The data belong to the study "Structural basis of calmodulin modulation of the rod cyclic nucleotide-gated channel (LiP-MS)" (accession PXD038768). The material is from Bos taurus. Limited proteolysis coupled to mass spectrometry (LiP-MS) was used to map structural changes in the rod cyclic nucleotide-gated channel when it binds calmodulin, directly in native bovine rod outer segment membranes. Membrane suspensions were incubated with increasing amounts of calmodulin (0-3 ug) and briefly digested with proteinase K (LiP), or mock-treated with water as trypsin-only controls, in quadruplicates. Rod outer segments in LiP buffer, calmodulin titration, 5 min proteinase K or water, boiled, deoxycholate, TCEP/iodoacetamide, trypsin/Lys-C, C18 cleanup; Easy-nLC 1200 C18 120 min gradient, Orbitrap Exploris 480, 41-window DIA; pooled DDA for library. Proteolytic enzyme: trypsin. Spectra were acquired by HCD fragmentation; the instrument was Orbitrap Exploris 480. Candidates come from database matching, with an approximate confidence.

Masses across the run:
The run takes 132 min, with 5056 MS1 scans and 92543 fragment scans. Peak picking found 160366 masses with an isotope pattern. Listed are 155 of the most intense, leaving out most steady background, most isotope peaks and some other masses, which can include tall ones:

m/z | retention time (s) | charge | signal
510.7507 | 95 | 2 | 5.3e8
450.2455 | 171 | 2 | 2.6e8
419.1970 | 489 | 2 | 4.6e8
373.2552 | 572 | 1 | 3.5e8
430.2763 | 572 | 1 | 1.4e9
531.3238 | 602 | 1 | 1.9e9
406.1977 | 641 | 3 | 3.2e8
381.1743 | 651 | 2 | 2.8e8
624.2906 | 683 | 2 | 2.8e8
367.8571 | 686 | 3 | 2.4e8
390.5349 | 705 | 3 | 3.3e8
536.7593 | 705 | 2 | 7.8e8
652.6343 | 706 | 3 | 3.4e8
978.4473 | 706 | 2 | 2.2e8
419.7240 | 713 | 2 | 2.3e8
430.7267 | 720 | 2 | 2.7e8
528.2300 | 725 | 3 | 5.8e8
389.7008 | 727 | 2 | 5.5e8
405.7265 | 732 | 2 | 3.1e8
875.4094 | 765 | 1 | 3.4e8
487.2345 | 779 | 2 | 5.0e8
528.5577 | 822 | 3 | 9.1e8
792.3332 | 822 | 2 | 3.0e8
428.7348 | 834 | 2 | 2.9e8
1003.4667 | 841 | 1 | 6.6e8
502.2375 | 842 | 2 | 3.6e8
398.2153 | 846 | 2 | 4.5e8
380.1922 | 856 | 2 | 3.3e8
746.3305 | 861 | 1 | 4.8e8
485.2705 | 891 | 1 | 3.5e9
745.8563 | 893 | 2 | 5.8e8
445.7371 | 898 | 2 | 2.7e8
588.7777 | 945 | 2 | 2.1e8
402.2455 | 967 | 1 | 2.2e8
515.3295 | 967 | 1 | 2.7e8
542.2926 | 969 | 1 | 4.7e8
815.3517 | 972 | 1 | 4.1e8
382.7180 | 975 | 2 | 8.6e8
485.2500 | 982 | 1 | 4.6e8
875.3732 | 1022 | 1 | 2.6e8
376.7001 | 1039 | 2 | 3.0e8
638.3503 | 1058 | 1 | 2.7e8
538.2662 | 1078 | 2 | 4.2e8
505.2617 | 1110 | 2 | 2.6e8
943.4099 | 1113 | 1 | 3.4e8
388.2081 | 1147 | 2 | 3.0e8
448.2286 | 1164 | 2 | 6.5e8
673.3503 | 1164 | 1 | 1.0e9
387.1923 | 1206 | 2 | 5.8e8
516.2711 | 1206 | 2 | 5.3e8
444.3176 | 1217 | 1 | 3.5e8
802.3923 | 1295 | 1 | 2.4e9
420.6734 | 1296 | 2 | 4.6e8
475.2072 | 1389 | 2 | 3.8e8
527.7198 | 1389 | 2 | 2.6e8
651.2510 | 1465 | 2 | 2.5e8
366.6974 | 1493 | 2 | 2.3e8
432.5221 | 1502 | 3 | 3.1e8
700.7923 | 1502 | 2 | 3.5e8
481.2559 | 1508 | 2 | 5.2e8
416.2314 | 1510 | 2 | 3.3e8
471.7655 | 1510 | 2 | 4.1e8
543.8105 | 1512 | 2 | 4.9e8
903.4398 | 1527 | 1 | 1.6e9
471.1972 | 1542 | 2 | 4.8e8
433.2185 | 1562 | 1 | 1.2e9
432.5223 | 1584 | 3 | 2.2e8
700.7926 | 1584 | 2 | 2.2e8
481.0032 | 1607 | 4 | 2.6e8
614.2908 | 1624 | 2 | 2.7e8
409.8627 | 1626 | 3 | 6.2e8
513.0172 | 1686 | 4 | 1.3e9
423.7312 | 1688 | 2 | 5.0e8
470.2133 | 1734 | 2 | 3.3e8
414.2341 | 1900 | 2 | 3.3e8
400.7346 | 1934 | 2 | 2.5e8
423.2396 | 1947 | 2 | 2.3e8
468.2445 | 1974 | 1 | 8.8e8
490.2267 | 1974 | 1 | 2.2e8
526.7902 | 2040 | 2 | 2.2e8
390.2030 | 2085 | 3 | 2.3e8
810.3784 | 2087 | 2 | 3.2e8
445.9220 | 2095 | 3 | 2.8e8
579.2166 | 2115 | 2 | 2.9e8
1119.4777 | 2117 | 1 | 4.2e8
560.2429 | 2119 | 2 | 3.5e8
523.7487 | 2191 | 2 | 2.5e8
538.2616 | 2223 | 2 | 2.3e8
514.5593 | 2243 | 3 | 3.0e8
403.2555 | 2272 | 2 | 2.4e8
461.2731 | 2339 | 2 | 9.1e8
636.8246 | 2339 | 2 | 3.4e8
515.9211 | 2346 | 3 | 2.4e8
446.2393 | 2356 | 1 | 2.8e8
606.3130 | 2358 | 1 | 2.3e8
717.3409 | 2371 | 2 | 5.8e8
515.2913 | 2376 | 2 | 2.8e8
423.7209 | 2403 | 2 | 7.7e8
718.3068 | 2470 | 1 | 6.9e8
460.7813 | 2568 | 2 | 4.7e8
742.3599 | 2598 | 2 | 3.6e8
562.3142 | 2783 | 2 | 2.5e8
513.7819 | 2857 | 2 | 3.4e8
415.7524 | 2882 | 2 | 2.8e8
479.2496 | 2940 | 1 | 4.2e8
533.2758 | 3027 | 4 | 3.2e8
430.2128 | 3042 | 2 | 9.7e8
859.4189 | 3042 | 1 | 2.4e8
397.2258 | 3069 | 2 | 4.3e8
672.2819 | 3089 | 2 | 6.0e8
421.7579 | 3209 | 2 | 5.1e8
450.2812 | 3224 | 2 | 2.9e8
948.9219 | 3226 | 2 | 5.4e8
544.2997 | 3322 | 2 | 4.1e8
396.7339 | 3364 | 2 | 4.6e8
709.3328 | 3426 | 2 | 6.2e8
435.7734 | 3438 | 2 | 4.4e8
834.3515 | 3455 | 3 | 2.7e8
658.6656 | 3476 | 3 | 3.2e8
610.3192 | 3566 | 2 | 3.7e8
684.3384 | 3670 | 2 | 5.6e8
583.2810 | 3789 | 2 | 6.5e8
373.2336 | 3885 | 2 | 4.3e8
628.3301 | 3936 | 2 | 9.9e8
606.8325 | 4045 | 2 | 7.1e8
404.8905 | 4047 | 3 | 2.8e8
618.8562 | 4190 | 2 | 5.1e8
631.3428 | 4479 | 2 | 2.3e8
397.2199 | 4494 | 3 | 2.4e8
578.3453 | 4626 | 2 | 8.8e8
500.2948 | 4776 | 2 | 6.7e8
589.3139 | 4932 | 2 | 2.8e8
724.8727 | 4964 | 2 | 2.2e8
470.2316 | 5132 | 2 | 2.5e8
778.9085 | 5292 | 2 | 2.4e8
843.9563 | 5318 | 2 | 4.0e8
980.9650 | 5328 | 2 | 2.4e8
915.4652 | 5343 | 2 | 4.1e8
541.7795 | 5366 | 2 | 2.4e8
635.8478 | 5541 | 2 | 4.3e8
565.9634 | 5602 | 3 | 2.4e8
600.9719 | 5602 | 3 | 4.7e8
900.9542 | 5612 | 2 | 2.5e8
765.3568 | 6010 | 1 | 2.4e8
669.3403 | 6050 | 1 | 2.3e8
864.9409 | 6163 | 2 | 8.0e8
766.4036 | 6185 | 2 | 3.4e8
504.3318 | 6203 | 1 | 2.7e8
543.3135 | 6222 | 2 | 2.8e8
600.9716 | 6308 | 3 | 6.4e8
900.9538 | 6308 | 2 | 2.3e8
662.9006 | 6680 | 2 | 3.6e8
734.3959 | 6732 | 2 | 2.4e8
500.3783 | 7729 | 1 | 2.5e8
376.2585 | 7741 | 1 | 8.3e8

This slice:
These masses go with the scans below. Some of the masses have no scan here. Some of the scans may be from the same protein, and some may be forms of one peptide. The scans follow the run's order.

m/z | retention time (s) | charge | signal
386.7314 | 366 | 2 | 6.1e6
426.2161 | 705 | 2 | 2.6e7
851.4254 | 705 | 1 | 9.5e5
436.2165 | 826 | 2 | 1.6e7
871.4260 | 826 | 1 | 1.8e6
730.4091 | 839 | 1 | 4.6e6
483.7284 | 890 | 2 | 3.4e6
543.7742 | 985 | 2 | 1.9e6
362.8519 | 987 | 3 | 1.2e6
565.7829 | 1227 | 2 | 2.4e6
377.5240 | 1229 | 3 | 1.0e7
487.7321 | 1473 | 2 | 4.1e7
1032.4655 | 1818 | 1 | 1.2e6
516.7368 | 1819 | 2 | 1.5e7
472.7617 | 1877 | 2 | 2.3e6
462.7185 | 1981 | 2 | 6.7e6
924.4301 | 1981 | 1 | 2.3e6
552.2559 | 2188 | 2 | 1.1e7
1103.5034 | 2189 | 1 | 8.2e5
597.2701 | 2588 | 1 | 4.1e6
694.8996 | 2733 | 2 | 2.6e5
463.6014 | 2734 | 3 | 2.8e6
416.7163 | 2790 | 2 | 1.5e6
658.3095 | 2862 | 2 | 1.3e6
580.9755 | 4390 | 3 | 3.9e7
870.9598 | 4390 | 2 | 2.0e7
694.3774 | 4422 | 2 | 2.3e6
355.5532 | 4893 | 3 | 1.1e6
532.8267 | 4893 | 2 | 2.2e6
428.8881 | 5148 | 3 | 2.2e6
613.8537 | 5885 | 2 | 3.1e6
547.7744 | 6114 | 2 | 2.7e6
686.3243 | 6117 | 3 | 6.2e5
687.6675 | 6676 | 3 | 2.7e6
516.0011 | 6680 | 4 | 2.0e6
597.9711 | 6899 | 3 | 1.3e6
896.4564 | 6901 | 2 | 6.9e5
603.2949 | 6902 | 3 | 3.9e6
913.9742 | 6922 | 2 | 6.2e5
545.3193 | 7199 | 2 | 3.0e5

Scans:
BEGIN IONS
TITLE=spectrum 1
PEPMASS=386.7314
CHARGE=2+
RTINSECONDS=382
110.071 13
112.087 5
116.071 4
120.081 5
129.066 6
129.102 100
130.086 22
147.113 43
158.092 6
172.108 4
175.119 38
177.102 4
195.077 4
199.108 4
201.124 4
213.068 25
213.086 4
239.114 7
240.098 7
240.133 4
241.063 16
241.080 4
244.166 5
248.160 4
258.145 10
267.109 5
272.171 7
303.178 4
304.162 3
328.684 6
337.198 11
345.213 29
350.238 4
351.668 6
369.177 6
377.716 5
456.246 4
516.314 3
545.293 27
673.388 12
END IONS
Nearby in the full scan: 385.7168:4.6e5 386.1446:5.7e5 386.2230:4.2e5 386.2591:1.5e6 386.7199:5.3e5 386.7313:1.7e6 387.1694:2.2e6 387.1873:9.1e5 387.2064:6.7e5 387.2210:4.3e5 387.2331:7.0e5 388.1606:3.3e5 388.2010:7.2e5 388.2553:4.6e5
Explained peaks:
- y(1)-H2O, 129.10
- y(1)-NH3, 130.09
- y(1), 147.11
- y(2), 248.16
- y(6)-NH3(2+), 328.68
- y(6)(2+), 337.20
- y(3), 345.21
- y(4)-H2O, 456.25
- y(5), 545.29
- y(6), 673.39
Proposed sequence: VKAEPTK (0.98)
Protein: Phosphoglycerate kinase 1 (PGK1, Q3T0P6)

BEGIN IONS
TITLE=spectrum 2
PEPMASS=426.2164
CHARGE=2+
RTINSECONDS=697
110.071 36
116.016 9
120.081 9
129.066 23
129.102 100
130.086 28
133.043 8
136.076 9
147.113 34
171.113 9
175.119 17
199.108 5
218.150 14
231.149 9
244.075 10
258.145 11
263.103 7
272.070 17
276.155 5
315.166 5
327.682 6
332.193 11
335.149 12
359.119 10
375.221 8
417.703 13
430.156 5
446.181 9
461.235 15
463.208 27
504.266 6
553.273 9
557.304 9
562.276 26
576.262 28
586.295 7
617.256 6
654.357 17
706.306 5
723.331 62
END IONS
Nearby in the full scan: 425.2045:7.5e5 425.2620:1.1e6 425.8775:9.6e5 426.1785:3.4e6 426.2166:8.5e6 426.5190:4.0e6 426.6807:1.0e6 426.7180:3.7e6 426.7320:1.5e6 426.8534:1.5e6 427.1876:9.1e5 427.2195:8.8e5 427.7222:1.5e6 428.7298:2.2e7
Explained peaks:
- imm F, 120.08
- y(1)-H2O, 129.10
- y(1)-NH3, 130.09
- y(1), 147.11
- y(2), 218.15
- y(3)-NH3, 315.17
- y(3), 332.19
- int(DEN), 359.12
- parent-NH3(2+), 417.70
- int(DENA), 430.16
- y(4), 461.24
- y(5), 576.26
- b(5)-NH3, 617.26
- y(6)-NH3, 706.31
- y(6), 723.33
Proposed sequence: KFDENAK (0.99)
Protein: Phosphoglycerate kinase 1 (PGK1, Q3T0P6)

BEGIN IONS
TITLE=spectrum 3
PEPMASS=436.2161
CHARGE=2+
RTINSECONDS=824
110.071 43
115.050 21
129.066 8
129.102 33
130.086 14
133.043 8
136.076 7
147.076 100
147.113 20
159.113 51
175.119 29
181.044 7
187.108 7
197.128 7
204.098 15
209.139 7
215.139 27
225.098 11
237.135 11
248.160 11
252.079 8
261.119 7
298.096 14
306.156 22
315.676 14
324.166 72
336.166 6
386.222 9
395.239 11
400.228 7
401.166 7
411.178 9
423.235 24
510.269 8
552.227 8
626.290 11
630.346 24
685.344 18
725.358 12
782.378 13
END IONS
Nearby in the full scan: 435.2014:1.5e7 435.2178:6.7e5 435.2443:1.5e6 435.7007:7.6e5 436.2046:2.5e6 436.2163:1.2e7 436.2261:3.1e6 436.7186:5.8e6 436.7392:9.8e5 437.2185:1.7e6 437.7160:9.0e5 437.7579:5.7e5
Explained peaks:
- imm H, 110.07
- int(GG), 115.05
- y(2)-H2O, 129.07
- y(2), 147.08
- a(2), 159.11
- b(2), 187.11
- y(3), 204.10
- int(HV-CO), 209.14
- int(SH), 225.10
- int(HV), 237.14
- y(4), 261.12
- b(3), 324.17
- a(4), 395.24
- b(4), 423.24
- b(5), 510.27
- b(8), 725.36
- b(9), 782.38
Proposed sequence: VSHVSTGGGA (0.99)
Protein: Phosphoglycerate kinase 1 (PGK1, Q3T0P6)

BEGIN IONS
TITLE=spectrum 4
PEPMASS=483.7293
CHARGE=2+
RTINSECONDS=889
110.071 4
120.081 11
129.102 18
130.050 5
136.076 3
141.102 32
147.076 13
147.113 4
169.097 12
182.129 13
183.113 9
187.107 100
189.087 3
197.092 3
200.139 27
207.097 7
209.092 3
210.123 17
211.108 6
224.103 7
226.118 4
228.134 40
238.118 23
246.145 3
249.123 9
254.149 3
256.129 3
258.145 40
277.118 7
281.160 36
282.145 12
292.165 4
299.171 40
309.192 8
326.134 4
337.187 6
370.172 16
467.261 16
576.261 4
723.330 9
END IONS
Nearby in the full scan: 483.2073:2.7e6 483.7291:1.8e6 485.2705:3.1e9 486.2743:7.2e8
Against scan 2, the neutral mass is about 115.03 Da heavier. The peaks in common include scan 2's y(1), y(5) and y(6).
Explained peaks:
- imm F, 120.08
- y(1)-H2O, 129.10
- y(1), 147.11
- y(2)-H2O, 200.14
- b(2)-H2O, 226.12
- y(5), 576.26
- y(6), 723.33
Proposed sequence: DKFDENAK (0.65); or something unlisted (0.35)
Protein: Phosphoglycerate kinase 1 (PGK1, Q3T0P6), if the peptide is right

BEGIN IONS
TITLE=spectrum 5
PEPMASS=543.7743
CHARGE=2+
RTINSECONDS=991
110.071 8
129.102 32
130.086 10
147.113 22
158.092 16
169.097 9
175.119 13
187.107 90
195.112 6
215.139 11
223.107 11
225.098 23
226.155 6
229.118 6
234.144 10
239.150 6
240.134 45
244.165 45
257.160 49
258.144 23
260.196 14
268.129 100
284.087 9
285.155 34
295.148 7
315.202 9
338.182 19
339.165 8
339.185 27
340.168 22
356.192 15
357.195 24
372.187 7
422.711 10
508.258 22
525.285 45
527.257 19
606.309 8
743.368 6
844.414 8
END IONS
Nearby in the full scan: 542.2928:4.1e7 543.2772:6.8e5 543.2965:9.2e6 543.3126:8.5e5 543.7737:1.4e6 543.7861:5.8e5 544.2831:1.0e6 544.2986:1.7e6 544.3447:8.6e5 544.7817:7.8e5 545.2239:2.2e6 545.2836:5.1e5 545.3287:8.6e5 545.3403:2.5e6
Explained peaks:
- imm H, 110.07
- y(1)-H2O, 129.10
- y(1)-NH3, 130.09
- y(1), 147.11
- a(2), 215.14
- y(2), 234.14
- y(6)-NH3(2+), 295.15
- y(7)(2+), 372.19
- y(8)(2+), 422.71
- y(6), 606.31
- y(7), 743.37
- y(8), 844.41
Proposed sequence: LETHDSVASK (0.90)
Protein: MAGUK p55 scaffold protein 2 (MPP2, A0AAA9U1Q0)

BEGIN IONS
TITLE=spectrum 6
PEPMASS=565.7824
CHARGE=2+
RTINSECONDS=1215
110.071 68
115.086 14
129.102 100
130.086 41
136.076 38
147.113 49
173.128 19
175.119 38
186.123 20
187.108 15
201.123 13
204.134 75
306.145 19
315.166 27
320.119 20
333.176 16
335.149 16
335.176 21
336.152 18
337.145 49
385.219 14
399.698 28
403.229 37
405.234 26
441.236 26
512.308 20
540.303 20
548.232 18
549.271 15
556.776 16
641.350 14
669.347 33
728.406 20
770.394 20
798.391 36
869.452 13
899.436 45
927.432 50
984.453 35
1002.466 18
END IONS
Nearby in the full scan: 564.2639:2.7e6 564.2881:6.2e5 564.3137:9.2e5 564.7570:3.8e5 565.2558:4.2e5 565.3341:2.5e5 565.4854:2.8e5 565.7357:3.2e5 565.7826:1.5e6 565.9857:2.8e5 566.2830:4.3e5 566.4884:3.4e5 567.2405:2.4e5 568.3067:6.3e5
Explained peaks:
- imm H, 110.07
- y(1)-H2O, 129.10
- y(1)-NH3, 130.09
- y(1), 147.11
- y(2)-H2O, 186.12
- y(2)-NH3, 187.11
- y(2), 204.13
- y(3)-H2O, 315.17
- y(3), 333.18
- b(5)(2+), 335.18
- b(6)(2+), 399.70
- b(3), 441.24
- a(4), 512.31
- b(4), 540.30
- parent-H2O(2+), 556.78
- a(5), 641.35
- b(5), 669.35
- a(6), 770.39
- b(6), 798.39
- a(7), 899.44
- b(7), 927.43
- b(8), 984.45
Proposed sequence: RFHVEEEGK (0.99)
Protein: Phosphoglycerate kinase 1 (PGK1, Q3T0P6)

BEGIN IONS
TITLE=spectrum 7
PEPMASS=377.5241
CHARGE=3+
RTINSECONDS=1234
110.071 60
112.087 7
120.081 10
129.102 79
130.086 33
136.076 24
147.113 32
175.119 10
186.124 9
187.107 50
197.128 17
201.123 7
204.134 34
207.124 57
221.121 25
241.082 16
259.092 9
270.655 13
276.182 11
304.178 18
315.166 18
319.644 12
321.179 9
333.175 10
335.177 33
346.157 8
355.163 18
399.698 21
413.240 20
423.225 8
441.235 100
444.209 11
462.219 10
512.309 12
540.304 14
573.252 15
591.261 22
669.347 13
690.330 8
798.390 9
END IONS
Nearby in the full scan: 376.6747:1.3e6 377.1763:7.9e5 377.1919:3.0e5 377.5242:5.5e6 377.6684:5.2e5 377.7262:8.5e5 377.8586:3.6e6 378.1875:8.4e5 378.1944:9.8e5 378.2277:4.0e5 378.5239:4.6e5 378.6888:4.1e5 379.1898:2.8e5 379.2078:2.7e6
The same neutral mass as scan 6, at another charge and at about the same time. The peaks in common include that scan's b(4), b(5), b(5)(2+), b(6), b(6)(2+), y(1), y(2) and y(3).
Explained peaks:
- imm H, 110.07
- imm R-NH3, 112.09
- imm F, 120.08
- y(1)-H2O, 129.10
- y(1)-NH3, 130.09
- y(1), 147.11
- y(2)-H2O, 186.12
- y(2)-NH3, 187.11
- y(2), 204.13
- b(3)(2+), 221.12
- int(EE-H2O), 241.08
- int(EE), 259.09
- b(4)(2+), 270.66
- a(2), 276.18
- b(2), 304.18
- y(3)-H2O, 315.17
- y(3), 333.18
- b(5)(2+), 335.18
- b(6)(2+), 399.70
- a(3), 413.24
- b(3)-H2O, 423.23
- b(3), 441.24
- y(4)-H2O, 444.21
- y(4), 462.22
- a(4), 512.31
- b(4), 540.30
- y(5)-H2O, 573.25
- y(5), 591.26
- b(5), 669.35
- y(6), 690.33
- b(6), 798.39
Proposed sequence: RFHVEEEGK (0.99)
Protein: Phosphoglycerate kinase 1 (PGK1, Q3T0P6)

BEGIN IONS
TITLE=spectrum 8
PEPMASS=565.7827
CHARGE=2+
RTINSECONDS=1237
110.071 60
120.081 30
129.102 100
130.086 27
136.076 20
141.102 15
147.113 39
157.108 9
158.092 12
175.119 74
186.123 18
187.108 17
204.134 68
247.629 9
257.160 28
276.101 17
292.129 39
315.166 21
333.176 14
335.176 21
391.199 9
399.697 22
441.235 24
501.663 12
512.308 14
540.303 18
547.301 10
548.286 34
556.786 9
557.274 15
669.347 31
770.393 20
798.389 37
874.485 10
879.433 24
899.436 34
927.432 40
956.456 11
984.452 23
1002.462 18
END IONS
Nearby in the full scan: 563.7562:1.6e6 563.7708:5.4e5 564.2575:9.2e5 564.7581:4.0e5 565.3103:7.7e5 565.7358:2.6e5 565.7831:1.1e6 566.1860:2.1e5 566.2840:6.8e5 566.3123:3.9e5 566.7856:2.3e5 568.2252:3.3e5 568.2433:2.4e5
Same neutral mass as scan 7, in a different charge state and at about the same time. Recurring here: scan 7's b(4), b(5), b(5)(2+), b(6), b(6)(2+), y(1), y(2) and y(3).
Explained peaks:
- imm H, 110.07
- imm F, 120.08
- y(1)-H2O, 129.10
- y(1)-NH3, 130.09
- y(1), 147.11
- y(2)-H2O, 186.12
- y(2)-NH3, 187.11
- y(2), 204.13
- y(3)-H2O, 315.17
- y(3), 333.18
- b(5)(2+), 335.18
- b(6)(2+), 399.70
- b(3), 441.24
- a(4), 512.31
- b(4), 540.30
- parent-NH3(2+), 557.27
- b(5), 669.35
- a(6), 770.39
- b(6), 798.39
- a(7), 899.44
- b(7), 927.43
- a(8), 956.46
- b(8), 984.45
Proposed sequence: RFHVEEEGK (0.99)
Protein: Phosphoglycerate kinase 1 (PGK1, Q3T0P6)

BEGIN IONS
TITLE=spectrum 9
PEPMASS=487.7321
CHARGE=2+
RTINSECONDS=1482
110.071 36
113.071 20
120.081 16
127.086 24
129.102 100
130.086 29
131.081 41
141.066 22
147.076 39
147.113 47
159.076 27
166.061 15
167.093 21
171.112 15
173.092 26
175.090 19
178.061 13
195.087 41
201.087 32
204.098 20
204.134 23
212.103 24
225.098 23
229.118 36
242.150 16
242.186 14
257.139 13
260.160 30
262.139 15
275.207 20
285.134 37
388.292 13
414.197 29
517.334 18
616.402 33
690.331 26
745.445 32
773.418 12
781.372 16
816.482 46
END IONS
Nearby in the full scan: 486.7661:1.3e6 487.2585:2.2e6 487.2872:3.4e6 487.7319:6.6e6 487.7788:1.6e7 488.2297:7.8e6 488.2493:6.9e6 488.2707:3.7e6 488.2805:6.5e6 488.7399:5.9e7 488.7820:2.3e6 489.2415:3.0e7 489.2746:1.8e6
Relative to scan 6, this peptide measures about 156.10 Da lighter. The peaks in common include that scan's y(1) and y(2). Moved by the same mass: scan 6's b(3) to 285.13 (b(2) here).
Explained peaks:
- imm H, 110.07
- imm F, 120.08
- y(1)-H2O, 129.10
- y(1)-NH3, 130.09
- y(1), 147.11
- y(2), 204.13
- a(2), 257.14
- b(2), 285.13
- y(7)(2+), 414.20
- y(6), 690.33
Proposed sequence: FHVEEEGK (0.98)
Protein: Phosphoglycerate kinase 1 (PGK1, Q3T0P6)

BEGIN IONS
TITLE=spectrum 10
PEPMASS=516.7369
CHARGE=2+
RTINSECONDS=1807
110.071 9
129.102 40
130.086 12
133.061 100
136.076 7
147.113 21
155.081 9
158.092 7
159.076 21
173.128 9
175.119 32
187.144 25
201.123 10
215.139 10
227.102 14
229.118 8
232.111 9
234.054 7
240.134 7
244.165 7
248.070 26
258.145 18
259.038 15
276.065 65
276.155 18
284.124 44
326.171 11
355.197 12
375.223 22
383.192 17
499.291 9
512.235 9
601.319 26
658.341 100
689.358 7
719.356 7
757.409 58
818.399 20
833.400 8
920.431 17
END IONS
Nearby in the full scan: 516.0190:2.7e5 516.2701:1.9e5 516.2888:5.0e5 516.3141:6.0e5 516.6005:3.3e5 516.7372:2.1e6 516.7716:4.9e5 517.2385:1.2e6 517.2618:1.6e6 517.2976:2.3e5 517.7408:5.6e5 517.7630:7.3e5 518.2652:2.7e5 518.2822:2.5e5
Explained peaks:
- y(1)-H2O, 129.10
- y(1)-NH3, 130.09
- y(1), 147.11
- int(GP), 155.08
- int(EV-CO), 201.12
- int(PE), 227.10
- int(EV), 229.12
- a(2), 248.07
- y(2)-H2O, 258.15
- b(2), 276.07
- y(2), 276.16
- int(GPE), 284.12
- int(PEV), 326.17
- y(3), 375.22
- int(VGPE), 383.19
- y(5), 601.32
- y(6), 658.34
- y(7), 757.41
Proposed sequence: DC(cam)VGPEVEK (0.99)
Protein: Phosphoglycerate kinase 1 (PGK1, Q3T0P6)

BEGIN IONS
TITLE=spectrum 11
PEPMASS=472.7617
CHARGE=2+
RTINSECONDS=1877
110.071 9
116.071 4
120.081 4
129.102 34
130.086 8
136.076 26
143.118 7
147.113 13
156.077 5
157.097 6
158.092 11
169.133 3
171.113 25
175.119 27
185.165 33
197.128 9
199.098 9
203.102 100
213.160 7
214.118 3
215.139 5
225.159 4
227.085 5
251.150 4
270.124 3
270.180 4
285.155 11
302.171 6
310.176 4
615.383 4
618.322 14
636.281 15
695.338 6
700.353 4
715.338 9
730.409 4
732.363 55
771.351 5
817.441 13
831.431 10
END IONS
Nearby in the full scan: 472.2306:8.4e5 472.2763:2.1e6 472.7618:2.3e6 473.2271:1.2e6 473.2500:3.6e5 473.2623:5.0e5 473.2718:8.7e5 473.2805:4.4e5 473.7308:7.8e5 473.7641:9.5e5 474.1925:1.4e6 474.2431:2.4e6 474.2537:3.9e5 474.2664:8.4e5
Explained peaks:
- y(1)-NH3, 158.09
- y(1), 175.12
- a(2), 185.17
- b(2), 213.16
- b(3)-NH3, 310.18
- y(5), 618.32
- y(6)-NH3, 715.34
- y(6), 732.36
- y(7), 831.43
Proposed sequence: LVNSNLER (0.98)
Protein: MAGUK p55 scaffold protein 2 (MPP2, A0AAA9U1Q0)

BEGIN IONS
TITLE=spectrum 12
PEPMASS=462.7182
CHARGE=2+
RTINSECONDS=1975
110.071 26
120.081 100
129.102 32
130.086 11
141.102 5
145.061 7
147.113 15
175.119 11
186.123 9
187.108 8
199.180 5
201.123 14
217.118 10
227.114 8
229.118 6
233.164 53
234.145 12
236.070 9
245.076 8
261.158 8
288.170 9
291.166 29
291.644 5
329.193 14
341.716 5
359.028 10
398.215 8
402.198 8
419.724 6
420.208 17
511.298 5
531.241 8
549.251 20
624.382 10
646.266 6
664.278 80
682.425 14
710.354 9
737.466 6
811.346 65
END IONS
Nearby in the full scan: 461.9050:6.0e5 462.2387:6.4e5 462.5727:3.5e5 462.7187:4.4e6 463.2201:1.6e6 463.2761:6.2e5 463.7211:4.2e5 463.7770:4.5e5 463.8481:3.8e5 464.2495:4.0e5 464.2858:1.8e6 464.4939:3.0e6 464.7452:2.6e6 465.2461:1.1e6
Explained peaks:
- imm F, 120.08
- y(1)-H2O, 129.10
- y(1)-NH3, 130.09
- int(GS), 145.06
- y(1), 147.11
- y(2)-NH3, 217.12
- a(2), 233.16
- y(2), 234.15
- int(DE), 245.08
- b(2), 261.16
- y(3), 291.17
- y(4)-H2O, 402.20
- y(4), 420.21
- y(5)-H2O, 531.24
- y(5), 549.25
- y(6)-H2O, 646.27
- y(6), 664.28
- y(7), 811.35
Proposed sequence: LFDEEGSK (0.99)
Protein: Phosphoglycerate kinase 1 (PGK1, Q3T0P6)

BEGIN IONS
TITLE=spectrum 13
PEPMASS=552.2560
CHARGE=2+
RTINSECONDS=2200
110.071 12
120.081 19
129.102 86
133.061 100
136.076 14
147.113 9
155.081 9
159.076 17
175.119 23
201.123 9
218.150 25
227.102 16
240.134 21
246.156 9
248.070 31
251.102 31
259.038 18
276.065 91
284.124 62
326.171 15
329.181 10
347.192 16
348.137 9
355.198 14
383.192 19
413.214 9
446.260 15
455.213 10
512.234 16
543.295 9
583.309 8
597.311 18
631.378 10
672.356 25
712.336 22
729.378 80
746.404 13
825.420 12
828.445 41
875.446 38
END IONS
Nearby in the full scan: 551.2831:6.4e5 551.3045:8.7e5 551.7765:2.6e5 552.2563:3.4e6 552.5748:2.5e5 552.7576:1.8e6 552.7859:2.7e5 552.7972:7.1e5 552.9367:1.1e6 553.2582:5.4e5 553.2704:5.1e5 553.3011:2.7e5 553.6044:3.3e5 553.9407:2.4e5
Against scan 10, the neutral mass is about 71.04 Da heavier. The peaks in common include scan 10's b(2). Moved by the same mass: that scan's y(1) to 218.15 (y(2) here), y(2) to 347.19 (y(3) here), y(3) to 446.26 (y(4) here), y(5) to 672.36 (y(6) here), y(6) to 729.38 (y(7) here).
Explained peaks:
- y(2)-NH3, 201.12
- y(2), 218.15
- a(2), 248.07
- b(2), 276.07
- int(GPE), 284.12
- int(PEV), 326.17
- y(3)-H2O, 329.18
- y(3), 347.19
- int(VGPE), 383.19
- y(4), 446.26
- int(PEVE), 455.21
- int(PEVEK), 583.31
- y(6), 672.36
- y(7), 729.38
- y(8), 828.45
Proposed sequence: DC(cam)VGPEVEKA (0.99)
Protein: Phosphoglycerate kinase 1 (PGK1, Q3T0P6)

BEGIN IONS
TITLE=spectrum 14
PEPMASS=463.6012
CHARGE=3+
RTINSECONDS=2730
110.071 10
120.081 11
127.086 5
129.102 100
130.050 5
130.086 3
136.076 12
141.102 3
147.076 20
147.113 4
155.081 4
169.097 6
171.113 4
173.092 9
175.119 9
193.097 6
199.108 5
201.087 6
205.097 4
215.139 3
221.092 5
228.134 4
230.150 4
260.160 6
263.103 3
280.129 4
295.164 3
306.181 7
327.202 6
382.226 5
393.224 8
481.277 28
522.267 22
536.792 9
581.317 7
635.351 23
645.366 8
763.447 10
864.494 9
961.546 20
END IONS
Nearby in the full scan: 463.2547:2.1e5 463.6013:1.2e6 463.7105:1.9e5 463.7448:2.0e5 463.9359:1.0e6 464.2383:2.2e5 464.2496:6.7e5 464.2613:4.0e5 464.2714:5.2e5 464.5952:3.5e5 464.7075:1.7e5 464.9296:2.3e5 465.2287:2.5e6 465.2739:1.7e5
Relative to scan 1, this peptide measures about 616.33 Da heavier. Moved by the same mass, divided by the ion's charge: that scan's y(1) to 763.45 (y(6) here), y(2) to 864.49 (y(7) here), y(3) to 961.55 (y(8) here), y(6)(2+) to 645.37 (y(11)(2+) here).
Explained peaks:
- imm F, 120.08
- b(3)-H2O(2+), 141.10
- int(PT-CO), 171.11
- int(AE-CO), 173.09
- y(1), 175.12
- int(PT), 199.11
- int(AE), 201.09
- int(TK), 230.15
- int(PTK), 327.20
- y(6)(2+), 382.23
- y(3), 393.22
- y(8)(2+), 481.28
- y(4), 522.27
- y(9)-H2O(2+), 536.79
- y(10)(2+), 581.32
- y(5), 635.35
- y(11)(2+), 645.37
- y(6), 763.45
- y(7), 864.49
- y(8), 961.55
Proposed sequence: VKAEPTKIEAFR (0.99)
Protein: Phosphoglycerate kinase 1 (PGK1, Q3T0P6)

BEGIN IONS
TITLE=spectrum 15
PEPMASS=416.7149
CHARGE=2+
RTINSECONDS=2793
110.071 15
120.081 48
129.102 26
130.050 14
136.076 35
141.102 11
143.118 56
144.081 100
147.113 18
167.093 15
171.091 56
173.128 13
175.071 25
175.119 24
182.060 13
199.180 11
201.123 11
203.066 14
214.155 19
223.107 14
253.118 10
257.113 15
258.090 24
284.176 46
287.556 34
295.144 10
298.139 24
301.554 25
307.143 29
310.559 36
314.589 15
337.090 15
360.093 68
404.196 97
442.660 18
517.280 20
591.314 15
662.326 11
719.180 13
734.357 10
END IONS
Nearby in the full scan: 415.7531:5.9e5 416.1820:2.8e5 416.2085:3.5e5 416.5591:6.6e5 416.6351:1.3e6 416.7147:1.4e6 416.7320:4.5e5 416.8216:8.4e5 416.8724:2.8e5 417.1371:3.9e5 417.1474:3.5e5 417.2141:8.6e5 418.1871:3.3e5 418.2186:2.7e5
Explained peaks:
- y(1)-H2O, 129.10
- y(1), 147.11
- a(2), 175.07
- b(2), 203.07
- b(3)-H2O, 298.14
- y(2), 307.14
- y(3), 404.20
- y(4), 517.28
Proposed sequence: DSLIPC(cam)K (0.98)
Protein: MAGUK p55 scaffold protein 2 (MPP2, A0AAA9U1Q0)

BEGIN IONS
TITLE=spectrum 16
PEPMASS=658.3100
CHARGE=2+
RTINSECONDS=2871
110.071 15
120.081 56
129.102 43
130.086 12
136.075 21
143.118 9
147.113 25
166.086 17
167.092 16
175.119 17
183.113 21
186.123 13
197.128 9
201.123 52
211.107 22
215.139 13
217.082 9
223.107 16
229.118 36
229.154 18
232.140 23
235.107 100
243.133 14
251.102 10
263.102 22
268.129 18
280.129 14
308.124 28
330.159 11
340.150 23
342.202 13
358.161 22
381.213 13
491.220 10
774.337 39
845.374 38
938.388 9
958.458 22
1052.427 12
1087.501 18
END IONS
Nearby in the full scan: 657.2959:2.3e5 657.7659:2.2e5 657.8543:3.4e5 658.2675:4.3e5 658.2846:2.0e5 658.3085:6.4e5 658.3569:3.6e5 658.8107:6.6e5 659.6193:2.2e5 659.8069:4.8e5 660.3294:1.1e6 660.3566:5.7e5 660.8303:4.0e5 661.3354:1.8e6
Explained peaks:
- y(1), 175.12
- a(2), 201.12
- b(2)-H2O, 211.11
- b(2), 229.12
- y(2), 232.14
- y(7)(2+), 330.16
- b(3)-H2O, 340.15
- int(VEL), 342.20
- b(3), 358.16
- y(5), 491.22
- y(8), 774.34
- y(9), 845.37
- y(10), 958.46
- y(11), 1087.50
Proposed sequence: EVELADPAGSDGR (0.99)
Protein: Protein ABHD8 (ABHD8, Q17QP1)

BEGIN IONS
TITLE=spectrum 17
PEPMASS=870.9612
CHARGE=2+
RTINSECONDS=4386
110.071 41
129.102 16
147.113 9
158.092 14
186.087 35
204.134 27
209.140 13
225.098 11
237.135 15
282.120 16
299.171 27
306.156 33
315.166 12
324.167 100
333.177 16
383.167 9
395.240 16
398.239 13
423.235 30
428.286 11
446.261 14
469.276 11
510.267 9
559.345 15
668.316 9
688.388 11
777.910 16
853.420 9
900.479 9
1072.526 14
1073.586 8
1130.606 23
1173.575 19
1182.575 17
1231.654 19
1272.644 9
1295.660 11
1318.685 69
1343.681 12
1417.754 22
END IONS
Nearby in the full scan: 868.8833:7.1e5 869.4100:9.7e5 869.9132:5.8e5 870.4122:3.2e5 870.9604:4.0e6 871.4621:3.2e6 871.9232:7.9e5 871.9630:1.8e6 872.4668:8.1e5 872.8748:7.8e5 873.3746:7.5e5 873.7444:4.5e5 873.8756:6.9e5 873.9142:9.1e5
Relative to scan 3, the neutral mass is about 869.49 Da heavier. Shared peaks include that scan's b(3), b(4) and b(5). Moved by the same mass: that scan's y(3) to 1073.59 (y(11) here), y(4) to 1130.61 (y(12) here).
Explained peaks:
- imm H, 110.07
- y(1)-H2O, 129.10
- y(1), 147.11
- int(GGA), 186.09
- y(2), 204.13
- int(HV-CO), 209.14
- int(SH), 225.10
- int(HV), 237.14
- b(3)-H2O, 306.16
- y(3)-H2O, 315.17
- b(3), 324.17
- y(3), 333.18
- a(4), 395.24
- b(4), 423.24
- y(4), 446.26
- b(5), 510.27
- y(5), 559.35
- y(6), 688.39
- y(16)(2+), 777.91
- b(10), 853.42
- y(11), 1073.59
- y(12), 1130.61
- b(13), 1182.58
- y(13), 1231.65
- b(14), 1295.66
- y(14), 1318.69
- y(15), 1417.75
Proposed sequence: VSHVSTGGGASLELLEGK (0.99)
Protein: Phosphoglycerate kinase 1 (PGK1, Q3T0P6)

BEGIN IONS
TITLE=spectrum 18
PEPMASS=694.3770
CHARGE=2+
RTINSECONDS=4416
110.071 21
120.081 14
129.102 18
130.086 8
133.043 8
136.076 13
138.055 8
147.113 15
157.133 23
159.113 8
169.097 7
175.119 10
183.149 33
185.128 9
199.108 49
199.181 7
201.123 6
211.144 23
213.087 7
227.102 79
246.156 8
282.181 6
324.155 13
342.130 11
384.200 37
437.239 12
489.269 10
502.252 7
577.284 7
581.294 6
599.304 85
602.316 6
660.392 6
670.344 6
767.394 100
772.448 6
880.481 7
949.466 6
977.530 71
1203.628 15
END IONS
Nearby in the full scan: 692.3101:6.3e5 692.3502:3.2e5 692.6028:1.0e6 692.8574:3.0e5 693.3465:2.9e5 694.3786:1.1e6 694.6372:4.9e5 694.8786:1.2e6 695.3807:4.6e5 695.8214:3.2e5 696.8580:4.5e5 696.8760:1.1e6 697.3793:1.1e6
Explained peaks:
- y(1)-H2O, 129.10
- y(1)-NH3, 130.09
- y(1), 147.11
- a(2), 157.13
- int(PA), 169.10
- int(LP-CO), 183.15
- b(2), 185.13
- int(PE-CO), 199.11
- int(LP), 211.14
- int(PE), 227.10
- b(3), 282.18
- int(PEP), 324.16
- y(7)(2+), 384.20
- int(LPEP), 437.24
- y(9)(2+), 489.27
- y(4), 502.25
- y(5)-H2O, 581.29
- y(5), 599.30
- y(11)(2+), 602.32
- y(6), 670.34
- y(7), 767.39
- y(8), 880.48
- y(9), 977.53
- y(11), 1203.63
Proposed sequence: ALPEPLPAPPEEK (0.99)
Protein: Protein ABHD8 (ABHD8, Q17QP1)

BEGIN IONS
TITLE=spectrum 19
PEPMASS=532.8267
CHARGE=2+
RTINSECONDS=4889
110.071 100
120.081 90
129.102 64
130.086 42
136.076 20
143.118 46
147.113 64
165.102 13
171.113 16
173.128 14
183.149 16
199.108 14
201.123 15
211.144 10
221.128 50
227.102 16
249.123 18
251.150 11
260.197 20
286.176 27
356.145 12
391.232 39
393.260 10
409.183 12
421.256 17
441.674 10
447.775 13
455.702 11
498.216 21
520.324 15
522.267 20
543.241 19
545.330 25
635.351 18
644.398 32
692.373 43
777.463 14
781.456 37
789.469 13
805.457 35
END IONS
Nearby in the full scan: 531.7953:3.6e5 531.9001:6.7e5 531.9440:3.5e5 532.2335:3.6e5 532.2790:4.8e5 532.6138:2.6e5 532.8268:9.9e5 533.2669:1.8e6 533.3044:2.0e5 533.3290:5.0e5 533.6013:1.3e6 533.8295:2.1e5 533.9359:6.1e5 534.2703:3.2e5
Explained peaks:
- imm H, 110.07
- y(1)-H2O, 129.10
- y(1)-NH3, 130.09
- a(2), 143.12
- y(1), 147.11
- b(2), 171.11
- int(LH), 251.15
- y(2), 260.20
- y(7)(2+), 391.23
- a(4), 393.26
- int(HVGD), 409.18
- b(4), 421.26
- y(8)(2+), 447.78
- b(5), 520.32
- y(5), 545.33
- y(6), 644.40
- b(7), 692.37
- a(8), 777.46
- y(7), 781.46
- b(8), 805.46
Proposed sequence: GLLHVGDIIK (0.99)
Protein: MAGUK p55 scaffold protein 2 (MPP2, A0AAA9U1Q0)

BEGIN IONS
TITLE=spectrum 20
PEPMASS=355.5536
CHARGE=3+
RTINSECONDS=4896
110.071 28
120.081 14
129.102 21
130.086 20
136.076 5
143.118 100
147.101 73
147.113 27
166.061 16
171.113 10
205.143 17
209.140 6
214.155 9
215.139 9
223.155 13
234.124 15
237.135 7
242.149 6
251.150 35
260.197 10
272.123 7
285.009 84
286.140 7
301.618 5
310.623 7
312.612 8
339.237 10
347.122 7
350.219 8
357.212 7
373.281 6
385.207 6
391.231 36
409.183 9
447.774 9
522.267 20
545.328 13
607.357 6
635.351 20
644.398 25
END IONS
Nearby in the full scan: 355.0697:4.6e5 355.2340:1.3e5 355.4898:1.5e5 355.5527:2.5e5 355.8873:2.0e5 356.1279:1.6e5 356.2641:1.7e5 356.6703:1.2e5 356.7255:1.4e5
Same neutral mass as scan 19, at another charge and at about the same time. Recurring here: that scan's b(2), y(1), y(2), y(5), y(6), y(7)(2+) and y(8)(2+).
Explained peaks:
- imm H, 110.07
- y(1)-H2O, 129.10
- y(1)-NH3, 130.09
- a(2), 143.12
- y(1), 147.11
- b(2), 171.11
- y(2), 260.20
- int(VGD), 272.12
- int(GDI), 286.14
- int(LHV), 350.22
- y(3), 373.28
- int(VGDI), 385.21
- y(7)(2+), 391.23
- int(HVGD), 409.18
- y(8)(2+), 447.77
- y(5), 545.33
- y(6), 644.40
Proposed sequence: GLLHVGDIIK (0.99)
Protein: MAGUK p55 scaffold protein 2 (MPP2, A0AAA9U1Q0)

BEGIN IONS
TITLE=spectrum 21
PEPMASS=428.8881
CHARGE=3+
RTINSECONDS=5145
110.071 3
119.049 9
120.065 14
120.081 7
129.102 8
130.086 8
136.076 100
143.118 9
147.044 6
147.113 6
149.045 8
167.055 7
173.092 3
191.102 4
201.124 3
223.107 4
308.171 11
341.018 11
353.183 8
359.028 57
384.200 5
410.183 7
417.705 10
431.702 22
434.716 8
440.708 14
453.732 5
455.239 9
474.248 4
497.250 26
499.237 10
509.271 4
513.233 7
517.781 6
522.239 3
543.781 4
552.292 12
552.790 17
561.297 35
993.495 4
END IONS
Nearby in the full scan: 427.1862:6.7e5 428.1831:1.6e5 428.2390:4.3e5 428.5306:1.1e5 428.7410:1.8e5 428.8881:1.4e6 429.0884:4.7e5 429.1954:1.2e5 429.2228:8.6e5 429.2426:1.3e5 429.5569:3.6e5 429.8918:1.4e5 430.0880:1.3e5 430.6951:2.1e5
Explained peaks:
- y(1)-H2O, 129.10
- y(1)-NH3, 130.09
- imm Y, 136.08
- y(1), 147.11
- a(2), 223.11
- y(9)-NH3(2+), 509.27
- y(9)(2+), 517.78
- y(10)-H2O(2+), 552.29
- y(10)-NH3(2+), 552.79
- y(10)(2+), 561.30
Proposed sequence: YSLQPVAVELK with a calcium ion in place of two protons (+37.947 Da); the site is not settled (0.30); or something unlisted (0.70)
Protein: Phosphoglycerate kinase 1 (PGK1, Q3T0P6), if the peptide is right

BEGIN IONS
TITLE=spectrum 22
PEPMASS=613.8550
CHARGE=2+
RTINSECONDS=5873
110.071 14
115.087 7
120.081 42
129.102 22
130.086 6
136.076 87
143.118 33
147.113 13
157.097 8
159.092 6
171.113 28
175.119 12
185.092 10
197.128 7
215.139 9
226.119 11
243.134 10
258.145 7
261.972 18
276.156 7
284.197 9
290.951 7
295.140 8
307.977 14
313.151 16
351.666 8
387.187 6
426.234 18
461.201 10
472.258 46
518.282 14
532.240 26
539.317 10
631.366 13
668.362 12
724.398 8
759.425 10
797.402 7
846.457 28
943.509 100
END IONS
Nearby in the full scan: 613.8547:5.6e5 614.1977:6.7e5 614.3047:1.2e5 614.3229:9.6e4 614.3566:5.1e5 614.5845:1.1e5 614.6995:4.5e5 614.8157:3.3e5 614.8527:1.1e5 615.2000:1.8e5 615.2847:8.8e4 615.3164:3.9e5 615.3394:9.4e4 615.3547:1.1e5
Explained peaks:
- y(1)-H2O, 129.10
- y(1)-NH3, 130.09
- a(2), 143.12
- y(1), 147.11
- int(PS-CO), 157.10
- b(2), 171.11
- int(PS), 185.09
- int(LE-CO), 215.14
- int(LE), 243.13
- y(2)-H2O, 258.15
- y(2), 276.16
- b(3), 284.20
- int(PSQ-H2O), 295.14
- int(PSQ), 313.15
- y(3)-H2O, 387.19
- int(IPSQ), 426.23
- y(8)(2+), 472.26
- y(4), 518.28
- int(PSQLL), 539.32
- y(5), 631.37
- int(PSQLLE), 668.36
- y(6), 759.43
- y(7), 846.46
- y(8), 943.51
Proposed sequence: GLIPSQLLEEK (0.99)
Protein: MAGUK p55 scaffold protein 2 (MPP2, A0AAA9U1Q0)

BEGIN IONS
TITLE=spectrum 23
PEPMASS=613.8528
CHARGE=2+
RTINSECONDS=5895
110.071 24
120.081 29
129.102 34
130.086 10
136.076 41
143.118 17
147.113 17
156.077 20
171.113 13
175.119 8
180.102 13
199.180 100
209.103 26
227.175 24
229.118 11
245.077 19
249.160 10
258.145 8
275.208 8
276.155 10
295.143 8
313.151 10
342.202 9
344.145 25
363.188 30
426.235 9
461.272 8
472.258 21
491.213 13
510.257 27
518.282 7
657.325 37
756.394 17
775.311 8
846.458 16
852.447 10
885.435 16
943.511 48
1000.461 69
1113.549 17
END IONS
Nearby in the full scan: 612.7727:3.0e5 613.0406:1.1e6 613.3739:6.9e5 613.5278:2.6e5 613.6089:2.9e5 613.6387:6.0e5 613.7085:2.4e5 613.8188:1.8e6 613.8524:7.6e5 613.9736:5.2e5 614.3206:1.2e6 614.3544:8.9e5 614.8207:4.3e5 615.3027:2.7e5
The same precursor as scan 22 and at about the same time. The peaks in common include that scan's b(2), y(1), y(2), y(4), y(7), y(8) and y(8)(2+).
Explained peaks:
- y(1)-H2O, 129.10
- y(1)-NH3, 130.09
- a(2), 143.12
- y(1), 147.11
- b(2), 171.11
- y(2)-H2O, 258.15
- y(2), 276.16
- y(8)(2+), 472.26
- y(4), 518.28
- y(7), 846.46
- y(8), 943.51
Proposed sequence: GLIPSQLLEEK (0.99)
Protein: MAGUK p55 scaffold protein 2 (MPP2, A0AAA9U1Q0)

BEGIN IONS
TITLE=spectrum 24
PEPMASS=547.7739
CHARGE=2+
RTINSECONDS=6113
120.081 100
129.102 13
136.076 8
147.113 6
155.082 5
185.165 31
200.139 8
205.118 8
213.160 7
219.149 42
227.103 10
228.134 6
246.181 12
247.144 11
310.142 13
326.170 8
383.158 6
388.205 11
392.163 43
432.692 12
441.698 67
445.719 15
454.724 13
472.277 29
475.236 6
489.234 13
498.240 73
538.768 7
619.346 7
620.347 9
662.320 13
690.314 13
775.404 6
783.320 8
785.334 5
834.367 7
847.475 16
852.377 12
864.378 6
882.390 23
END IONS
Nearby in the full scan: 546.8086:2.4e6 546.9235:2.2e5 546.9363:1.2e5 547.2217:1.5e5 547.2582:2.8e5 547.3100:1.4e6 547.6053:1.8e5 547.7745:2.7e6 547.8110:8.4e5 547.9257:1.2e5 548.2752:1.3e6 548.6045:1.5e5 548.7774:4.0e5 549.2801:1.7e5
Explained peaks:
- a(2), 185.17
- y(2), 205.12
- b(2), 213.16
- parent-H2O(2+), 538.77
- a(7), 662.32
- b(7), 690.31
- y(8), 785.33
- y(9)-H2O, 864.38
- y(9), 882.39
Proposed sequence: VLPGVDALSSV with a calcium ion in place of two protons (+37.947 Da); the site is not settled (0.40); or something unlisted (0.60)
Protein: Phosphoglycerate kinase 1 (PGK1, Q3T0P6), if the peptide is right

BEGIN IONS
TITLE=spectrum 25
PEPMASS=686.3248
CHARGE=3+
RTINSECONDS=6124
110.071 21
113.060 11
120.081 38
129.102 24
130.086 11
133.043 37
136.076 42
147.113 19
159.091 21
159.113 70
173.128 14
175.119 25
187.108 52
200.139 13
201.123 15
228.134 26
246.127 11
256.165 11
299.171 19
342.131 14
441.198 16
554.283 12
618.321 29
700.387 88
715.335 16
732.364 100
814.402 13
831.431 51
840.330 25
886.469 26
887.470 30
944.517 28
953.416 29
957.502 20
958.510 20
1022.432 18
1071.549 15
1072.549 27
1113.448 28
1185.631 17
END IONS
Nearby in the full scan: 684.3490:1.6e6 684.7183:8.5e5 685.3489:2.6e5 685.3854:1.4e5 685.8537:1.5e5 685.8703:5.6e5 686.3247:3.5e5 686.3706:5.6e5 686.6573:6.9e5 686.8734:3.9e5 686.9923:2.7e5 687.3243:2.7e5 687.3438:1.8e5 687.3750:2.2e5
Relative to scan 11, the neutral mass is about 1112.44 Da heavier. Recurring here: that scan's y(1), y(5), y(6) and y(7).
Explained peaks:
- imm H, 110.07
- imm F, 120.08
- imm C(cam), 133.04
- imm Y, 136.08
- y(1), 175.12
- int(NL-CO), 200.14
- int(NL), 228.13
- y(5), 618.32
- y(6)-NH3, 715.34
- y(6), 732.36
- y(7)-NH3, 814.40
- y(7), 831.43
- b(7), 840.33
- y(8), 944.52
- b(8), 953.42
- b(9), 1113.45
Proposed sequence: GYGHYFDLC(cam)LVNSNLER (0.90)
Protein: MAGUK p55 scaffold protein 2 (MPP2, A0AAA9U1Q0)

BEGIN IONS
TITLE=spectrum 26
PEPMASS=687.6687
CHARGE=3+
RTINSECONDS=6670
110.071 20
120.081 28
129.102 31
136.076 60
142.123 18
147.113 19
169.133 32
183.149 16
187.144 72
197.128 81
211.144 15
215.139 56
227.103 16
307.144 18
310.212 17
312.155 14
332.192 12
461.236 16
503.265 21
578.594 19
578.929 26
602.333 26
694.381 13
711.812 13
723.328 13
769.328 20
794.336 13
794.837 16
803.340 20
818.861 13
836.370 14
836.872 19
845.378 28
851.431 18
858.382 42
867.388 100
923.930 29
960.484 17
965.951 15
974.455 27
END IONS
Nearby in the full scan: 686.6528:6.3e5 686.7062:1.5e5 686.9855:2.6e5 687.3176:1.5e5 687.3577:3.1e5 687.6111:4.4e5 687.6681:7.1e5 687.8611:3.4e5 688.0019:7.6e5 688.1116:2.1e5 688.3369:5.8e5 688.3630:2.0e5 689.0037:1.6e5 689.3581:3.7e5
Compared with scan 2, this peptide measures about 1209.57 Da heavier. The peaks in common include that scan's y(1), y(3), y(4) and y(6).
Explained peaks:
- imm F, 120.08
- y(1)-H2O, 129.10
- y(1), 147.11
- int(LP-CO), 183.15
- a(2), 187.14
- b(2)-H2O, 197.13
- int(LP), 211.14
- b(2), 215.14
- b(3)-H2O, 310.21
- int(PVD), 312.16
- y(3), 332.19
- y(4), 461.24
- y(15)(3+), 578.59
- y(15)(3+) isotope, 578.93
- y(12)(2+), 711.81
- y(6), 723.33
- y(13)(2+), 769.33
- y(14)(2+), 818.86
- y(7), 851.43
- y(15)-H2O(2+), 858.38
- y(15)(2+), 867.39
- y(16)(2+), 923.93
- y(17)-NH3(2+), 965.95
- y(17)(2+), 974.46
Proposed sequence: ITLPVDFVTADKFDENAK, carrying a potassium ion in place of a proton (+37.956 Da) at an undetermined site (0.90)
Protein: Phosphoglycerate kinase 1 (PGK1, Q3T0P6)

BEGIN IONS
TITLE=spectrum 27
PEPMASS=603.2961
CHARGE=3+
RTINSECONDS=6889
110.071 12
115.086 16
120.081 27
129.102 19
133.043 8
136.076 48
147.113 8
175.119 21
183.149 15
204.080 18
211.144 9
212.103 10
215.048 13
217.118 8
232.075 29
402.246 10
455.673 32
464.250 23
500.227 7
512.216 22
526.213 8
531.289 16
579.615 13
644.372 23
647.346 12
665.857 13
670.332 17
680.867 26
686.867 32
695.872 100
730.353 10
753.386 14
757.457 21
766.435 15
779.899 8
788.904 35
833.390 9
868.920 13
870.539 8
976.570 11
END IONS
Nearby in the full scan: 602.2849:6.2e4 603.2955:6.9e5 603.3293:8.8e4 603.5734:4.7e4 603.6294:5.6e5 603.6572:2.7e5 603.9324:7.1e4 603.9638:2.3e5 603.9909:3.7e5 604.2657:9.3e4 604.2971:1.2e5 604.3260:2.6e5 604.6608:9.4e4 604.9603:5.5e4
Explained peaks: no assignments
Proposed sequence: no reliable match

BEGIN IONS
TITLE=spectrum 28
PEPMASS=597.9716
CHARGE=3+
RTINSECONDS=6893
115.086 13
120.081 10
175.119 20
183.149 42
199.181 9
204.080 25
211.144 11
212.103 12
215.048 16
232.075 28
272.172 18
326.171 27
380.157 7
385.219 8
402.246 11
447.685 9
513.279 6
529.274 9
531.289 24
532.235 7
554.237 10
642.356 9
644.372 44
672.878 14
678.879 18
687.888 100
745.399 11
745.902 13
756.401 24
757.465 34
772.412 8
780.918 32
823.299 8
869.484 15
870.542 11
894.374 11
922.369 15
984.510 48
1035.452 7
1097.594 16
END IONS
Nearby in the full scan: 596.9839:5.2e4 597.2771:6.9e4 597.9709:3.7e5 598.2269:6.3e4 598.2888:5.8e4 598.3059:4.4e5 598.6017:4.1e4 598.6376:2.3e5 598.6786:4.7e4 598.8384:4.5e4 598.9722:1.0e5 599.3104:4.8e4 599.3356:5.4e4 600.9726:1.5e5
Explained peaks:
- y(1), 175.12
- a(2), 204.08
- b(2), 232.08
- y(3)-NH3, 385.22
- y(3), 402.25
- y(4)-H2O, 513.28
- y(4), 531.29
- y(5), 644.37
- y(14)(2+), 745.40
- y(14)(2+) isotope, 745.90
- y(15)-NH3(2+), 772.41
- y(15)(2+), 780.92
- b(9), 823.30
- y(7), 870.54
- a(10), 894.37
- b(10), 922.37
- b(11), 1035.45
Proposed sequence: AC(cam)ADPAAGSVILLENLR + a sodium ion in place of a proton (+21.982 Da) (site open) (0.90)
Protein: Phosphoglycerate kinase 1 (PGK1, Q3T0P6)

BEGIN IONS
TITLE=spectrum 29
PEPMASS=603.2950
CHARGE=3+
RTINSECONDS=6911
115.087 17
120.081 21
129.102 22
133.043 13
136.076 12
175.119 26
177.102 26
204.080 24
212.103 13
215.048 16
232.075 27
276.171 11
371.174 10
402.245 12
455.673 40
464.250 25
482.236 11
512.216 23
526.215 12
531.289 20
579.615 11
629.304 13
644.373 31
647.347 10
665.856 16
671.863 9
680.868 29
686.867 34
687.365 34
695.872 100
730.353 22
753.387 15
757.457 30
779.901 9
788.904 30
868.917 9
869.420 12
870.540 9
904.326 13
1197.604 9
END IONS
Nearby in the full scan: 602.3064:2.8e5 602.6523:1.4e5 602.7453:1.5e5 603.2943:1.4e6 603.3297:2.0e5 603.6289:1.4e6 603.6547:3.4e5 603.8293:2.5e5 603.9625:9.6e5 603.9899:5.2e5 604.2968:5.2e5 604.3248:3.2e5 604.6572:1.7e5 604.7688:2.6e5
Explained peaks: no assignments
Proposed sequence: no peptide assigned

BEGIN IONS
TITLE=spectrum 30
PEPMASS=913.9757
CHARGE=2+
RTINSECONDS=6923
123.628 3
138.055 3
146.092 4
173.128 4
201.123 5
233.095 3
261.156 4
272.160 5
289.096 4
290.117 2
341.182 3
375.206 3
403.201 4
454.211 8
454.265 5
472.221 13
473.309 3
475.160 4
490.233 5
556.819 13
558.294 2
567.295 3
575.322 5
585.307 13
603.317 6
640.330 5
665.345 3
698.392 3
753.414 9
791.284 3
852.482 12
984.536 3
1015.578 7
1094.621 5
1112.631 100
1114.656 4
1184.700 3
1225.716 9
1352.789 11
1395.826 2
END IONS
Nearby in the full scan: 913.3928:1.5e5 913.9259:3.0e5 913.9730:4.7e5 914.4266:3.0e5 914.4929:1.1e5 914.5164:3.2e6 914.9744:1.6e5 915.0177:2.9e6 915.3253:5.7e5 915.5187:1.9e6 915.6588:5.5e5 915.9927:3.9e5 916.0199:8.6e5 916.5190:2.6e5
Explained peaks:
- b(2), 289.10
- b(4), 475.16
- y(11), 1184.70
- y(13), 1352.79
Proposed sequence: (cam)-AC(cam)ADPAAGSVILLENLR (0.40); or something unlisted (0.60)
Protein: Phosphoglycerate kinase 1 (PGK1, Q3T0P6), if the peptide is right

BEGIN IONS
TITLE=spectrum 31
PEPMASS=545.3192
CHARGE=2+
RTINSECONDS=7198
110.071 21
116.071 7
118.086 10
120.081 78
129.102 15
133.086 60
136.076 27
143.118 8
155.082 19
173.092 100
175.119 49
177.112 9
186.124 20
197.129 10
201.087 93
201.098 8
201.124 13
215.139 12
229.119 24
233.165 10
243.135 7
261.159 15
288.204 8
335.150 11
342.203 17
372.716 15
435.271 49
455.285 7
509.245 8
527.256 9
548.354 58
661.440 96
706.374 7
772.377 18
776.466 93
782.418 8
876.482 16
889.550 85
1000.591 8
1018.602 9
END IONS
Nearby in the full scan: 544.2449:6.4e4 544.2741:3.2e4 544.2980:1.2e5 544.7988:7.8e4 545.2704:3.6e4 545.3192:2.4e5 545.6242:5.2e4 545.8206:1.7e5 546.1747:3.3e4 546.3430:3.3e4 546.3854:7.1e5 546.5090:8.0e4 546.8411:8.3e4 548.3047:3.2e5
Explained peaks:
- imm F, 120.08
- a(2), 173.09
- y(1), 175.12
- b(2), 201.09
- int(LD-CO), 201.12
- int(EL-CO), 215.14
- int(LD), 229.12
- int(IF-CO), 233.17
- int(EL), 243.14
- int(IF), 261.16
- y(2), 288.20
- int(LDL), 342.20
- y(3), 435.27
- int(LDLI), 455.29
- y(4), 548.35
- y(5), 661.44
- y(6), 776.47
- y(7), 889.55
- y(8)-H2O, 1000.59
- y(8), 1018.60
Proposed sequence: AELDLIFLR (0.99)
Protein: MAGUK p55 scaffold protein 2 (MPP2, A0AAA9U1Q0)

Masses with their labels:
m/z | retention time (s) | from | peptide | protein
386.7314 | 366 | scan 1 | VKAEPTK | PGK1
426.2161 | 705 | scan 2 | KFDENAK | PGK1
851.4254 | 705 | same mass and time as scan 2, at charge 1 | KFDENAK | PGK1
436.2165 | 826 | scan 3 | VSHVSTGGGA | PGK1
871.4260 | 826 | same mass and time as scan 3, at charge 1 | VSHVSTGGGA | PGK1
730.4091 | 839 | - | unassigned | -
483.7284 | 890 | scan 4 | DKFDENAK (uncertain) | PGK1, if the peptide is right
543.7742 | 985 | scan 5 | LETHDSVASK | MPP2
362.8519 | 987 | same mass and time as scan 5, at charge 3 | LETHDSVASK | MPP2
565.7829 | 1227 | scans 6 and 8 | RFHVEEEGK | PGK1
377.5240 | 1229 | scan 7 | RFHVEEEGK | PGK1
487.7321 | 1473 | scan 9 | FHVEEEGK | PGK1
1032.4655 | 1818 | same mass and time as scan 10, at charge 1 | DC(cam)VGPEVEK | PGK1
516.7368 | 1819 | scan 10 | DC(cam)VGPEVEK | PGK1
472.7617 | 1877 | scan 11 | LVNSNLER | MPP2
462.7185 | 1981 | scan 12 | LFDEEGSK | PGK1
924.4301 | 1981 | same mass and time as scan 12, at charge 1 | LFDEEGSK | PGK1
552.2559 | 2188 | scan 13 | DC(cam)VGPEVEKA | PGK1
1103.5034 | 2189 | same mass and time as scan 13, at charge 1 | DC(cam)VGPEVEKA | PGK1
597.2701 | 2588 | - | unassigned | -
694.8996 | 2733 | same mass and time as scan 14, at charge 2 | VKAEPTKIEAFR | PGK1
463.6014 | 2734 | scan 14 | VKAEPTKIEAFR | PGK1
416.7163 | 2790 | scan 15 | DSLIPC(cam)K | MPP2
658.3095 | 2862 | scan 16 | EVELADPAGSDGR | ABHD8
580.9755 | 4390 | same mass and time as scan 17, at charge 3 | VSHVSTGGGASLELLEGK | PGK1
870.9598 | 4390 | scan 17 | VSHVSTGGGASLELLEGK | PGK1
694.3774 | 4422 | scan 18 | ALPEPLPAPPEEK | ABHD8
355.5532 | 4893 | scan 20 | GLLHVGDIIK | MPP2
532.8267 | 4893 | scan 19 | GLLHVGDIIK | MPP2
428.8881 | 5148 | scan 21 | YSLQPVAVELK + a calcium ion in place of two protons (+37.947 Da) (site open) (only a guess) | PGK1, if the peptide is right
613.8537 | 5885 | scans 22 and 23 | GLIPSQLLEEK | MPP2
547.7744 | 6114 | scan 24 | VLPGVDALSSV, carrying a calcium ion in place of two protons (+37.947 Da) at an undetermined site (only a guess) | PGK1, if the peptide is right
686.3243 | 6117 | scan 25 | GYGHYFDLC(cam)LVNSNLER | MPP2
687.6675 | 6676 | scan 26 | ITLPVDFVTADKFDENAK and a potassium ion in place of a proton (+37.956 Da), position not fixed by the fragments | PGK1
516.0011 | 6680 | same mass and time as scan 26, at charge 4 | ITLPVDFVTADKFDENAK plus a potassium ion in place of a proton (+37.956 Da), site not determined | PGK1
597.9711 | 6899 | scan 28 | AC(cam)ADPAAGSVILLENLR with a sodium ion in place of a proton (+21.982 Da) (unlocalised) | PGK1
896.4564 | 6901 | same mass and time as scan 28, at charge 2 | AC(cam)ADPAAGSVILLENLR with a sodium ion in place of a proton (+21.982 Da) (unlocalised) | PGK1
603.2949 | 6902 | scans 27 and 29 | unassigned | -
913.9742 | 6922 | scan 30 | (cam)-AC(cam)ADPAAGSVILLENLR (only a guess) | PGK1, if the peptide is right
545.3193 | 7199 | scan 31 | AELDLIFLR | MPP2

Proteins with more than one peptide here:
- Scans 1, 2, 3, 6, 7, 8, 9, 10, 12, 13, 14, 17, 26 and 28: 12 peptides of Phosphoglycerate kinase 1 (PGK1, Q3T0P6). These scans cover residues 98-131, 140-151, 257-264, 280-297 and 389-406 of its 417 residues. Scans 4, 21, 24 and 30 may belong here too.
- Scans 5, 11, 15, 19, 20, 22, 23, 25 and 31: 7 peptides of MAGUK p55 scaffold protein 2 (MPP2, A0AAA9U1Q0). These scans cover residues 46-54, 121-130, 194-203, 258-264, 298-308 and 528-544 of its 569 residues.
- Scans 16 and 18: 2 peptides of Protein ABHD8 (ABHD8, Q17QP1). These scans cover residues 115-127 and 419-431 of its 432 residues.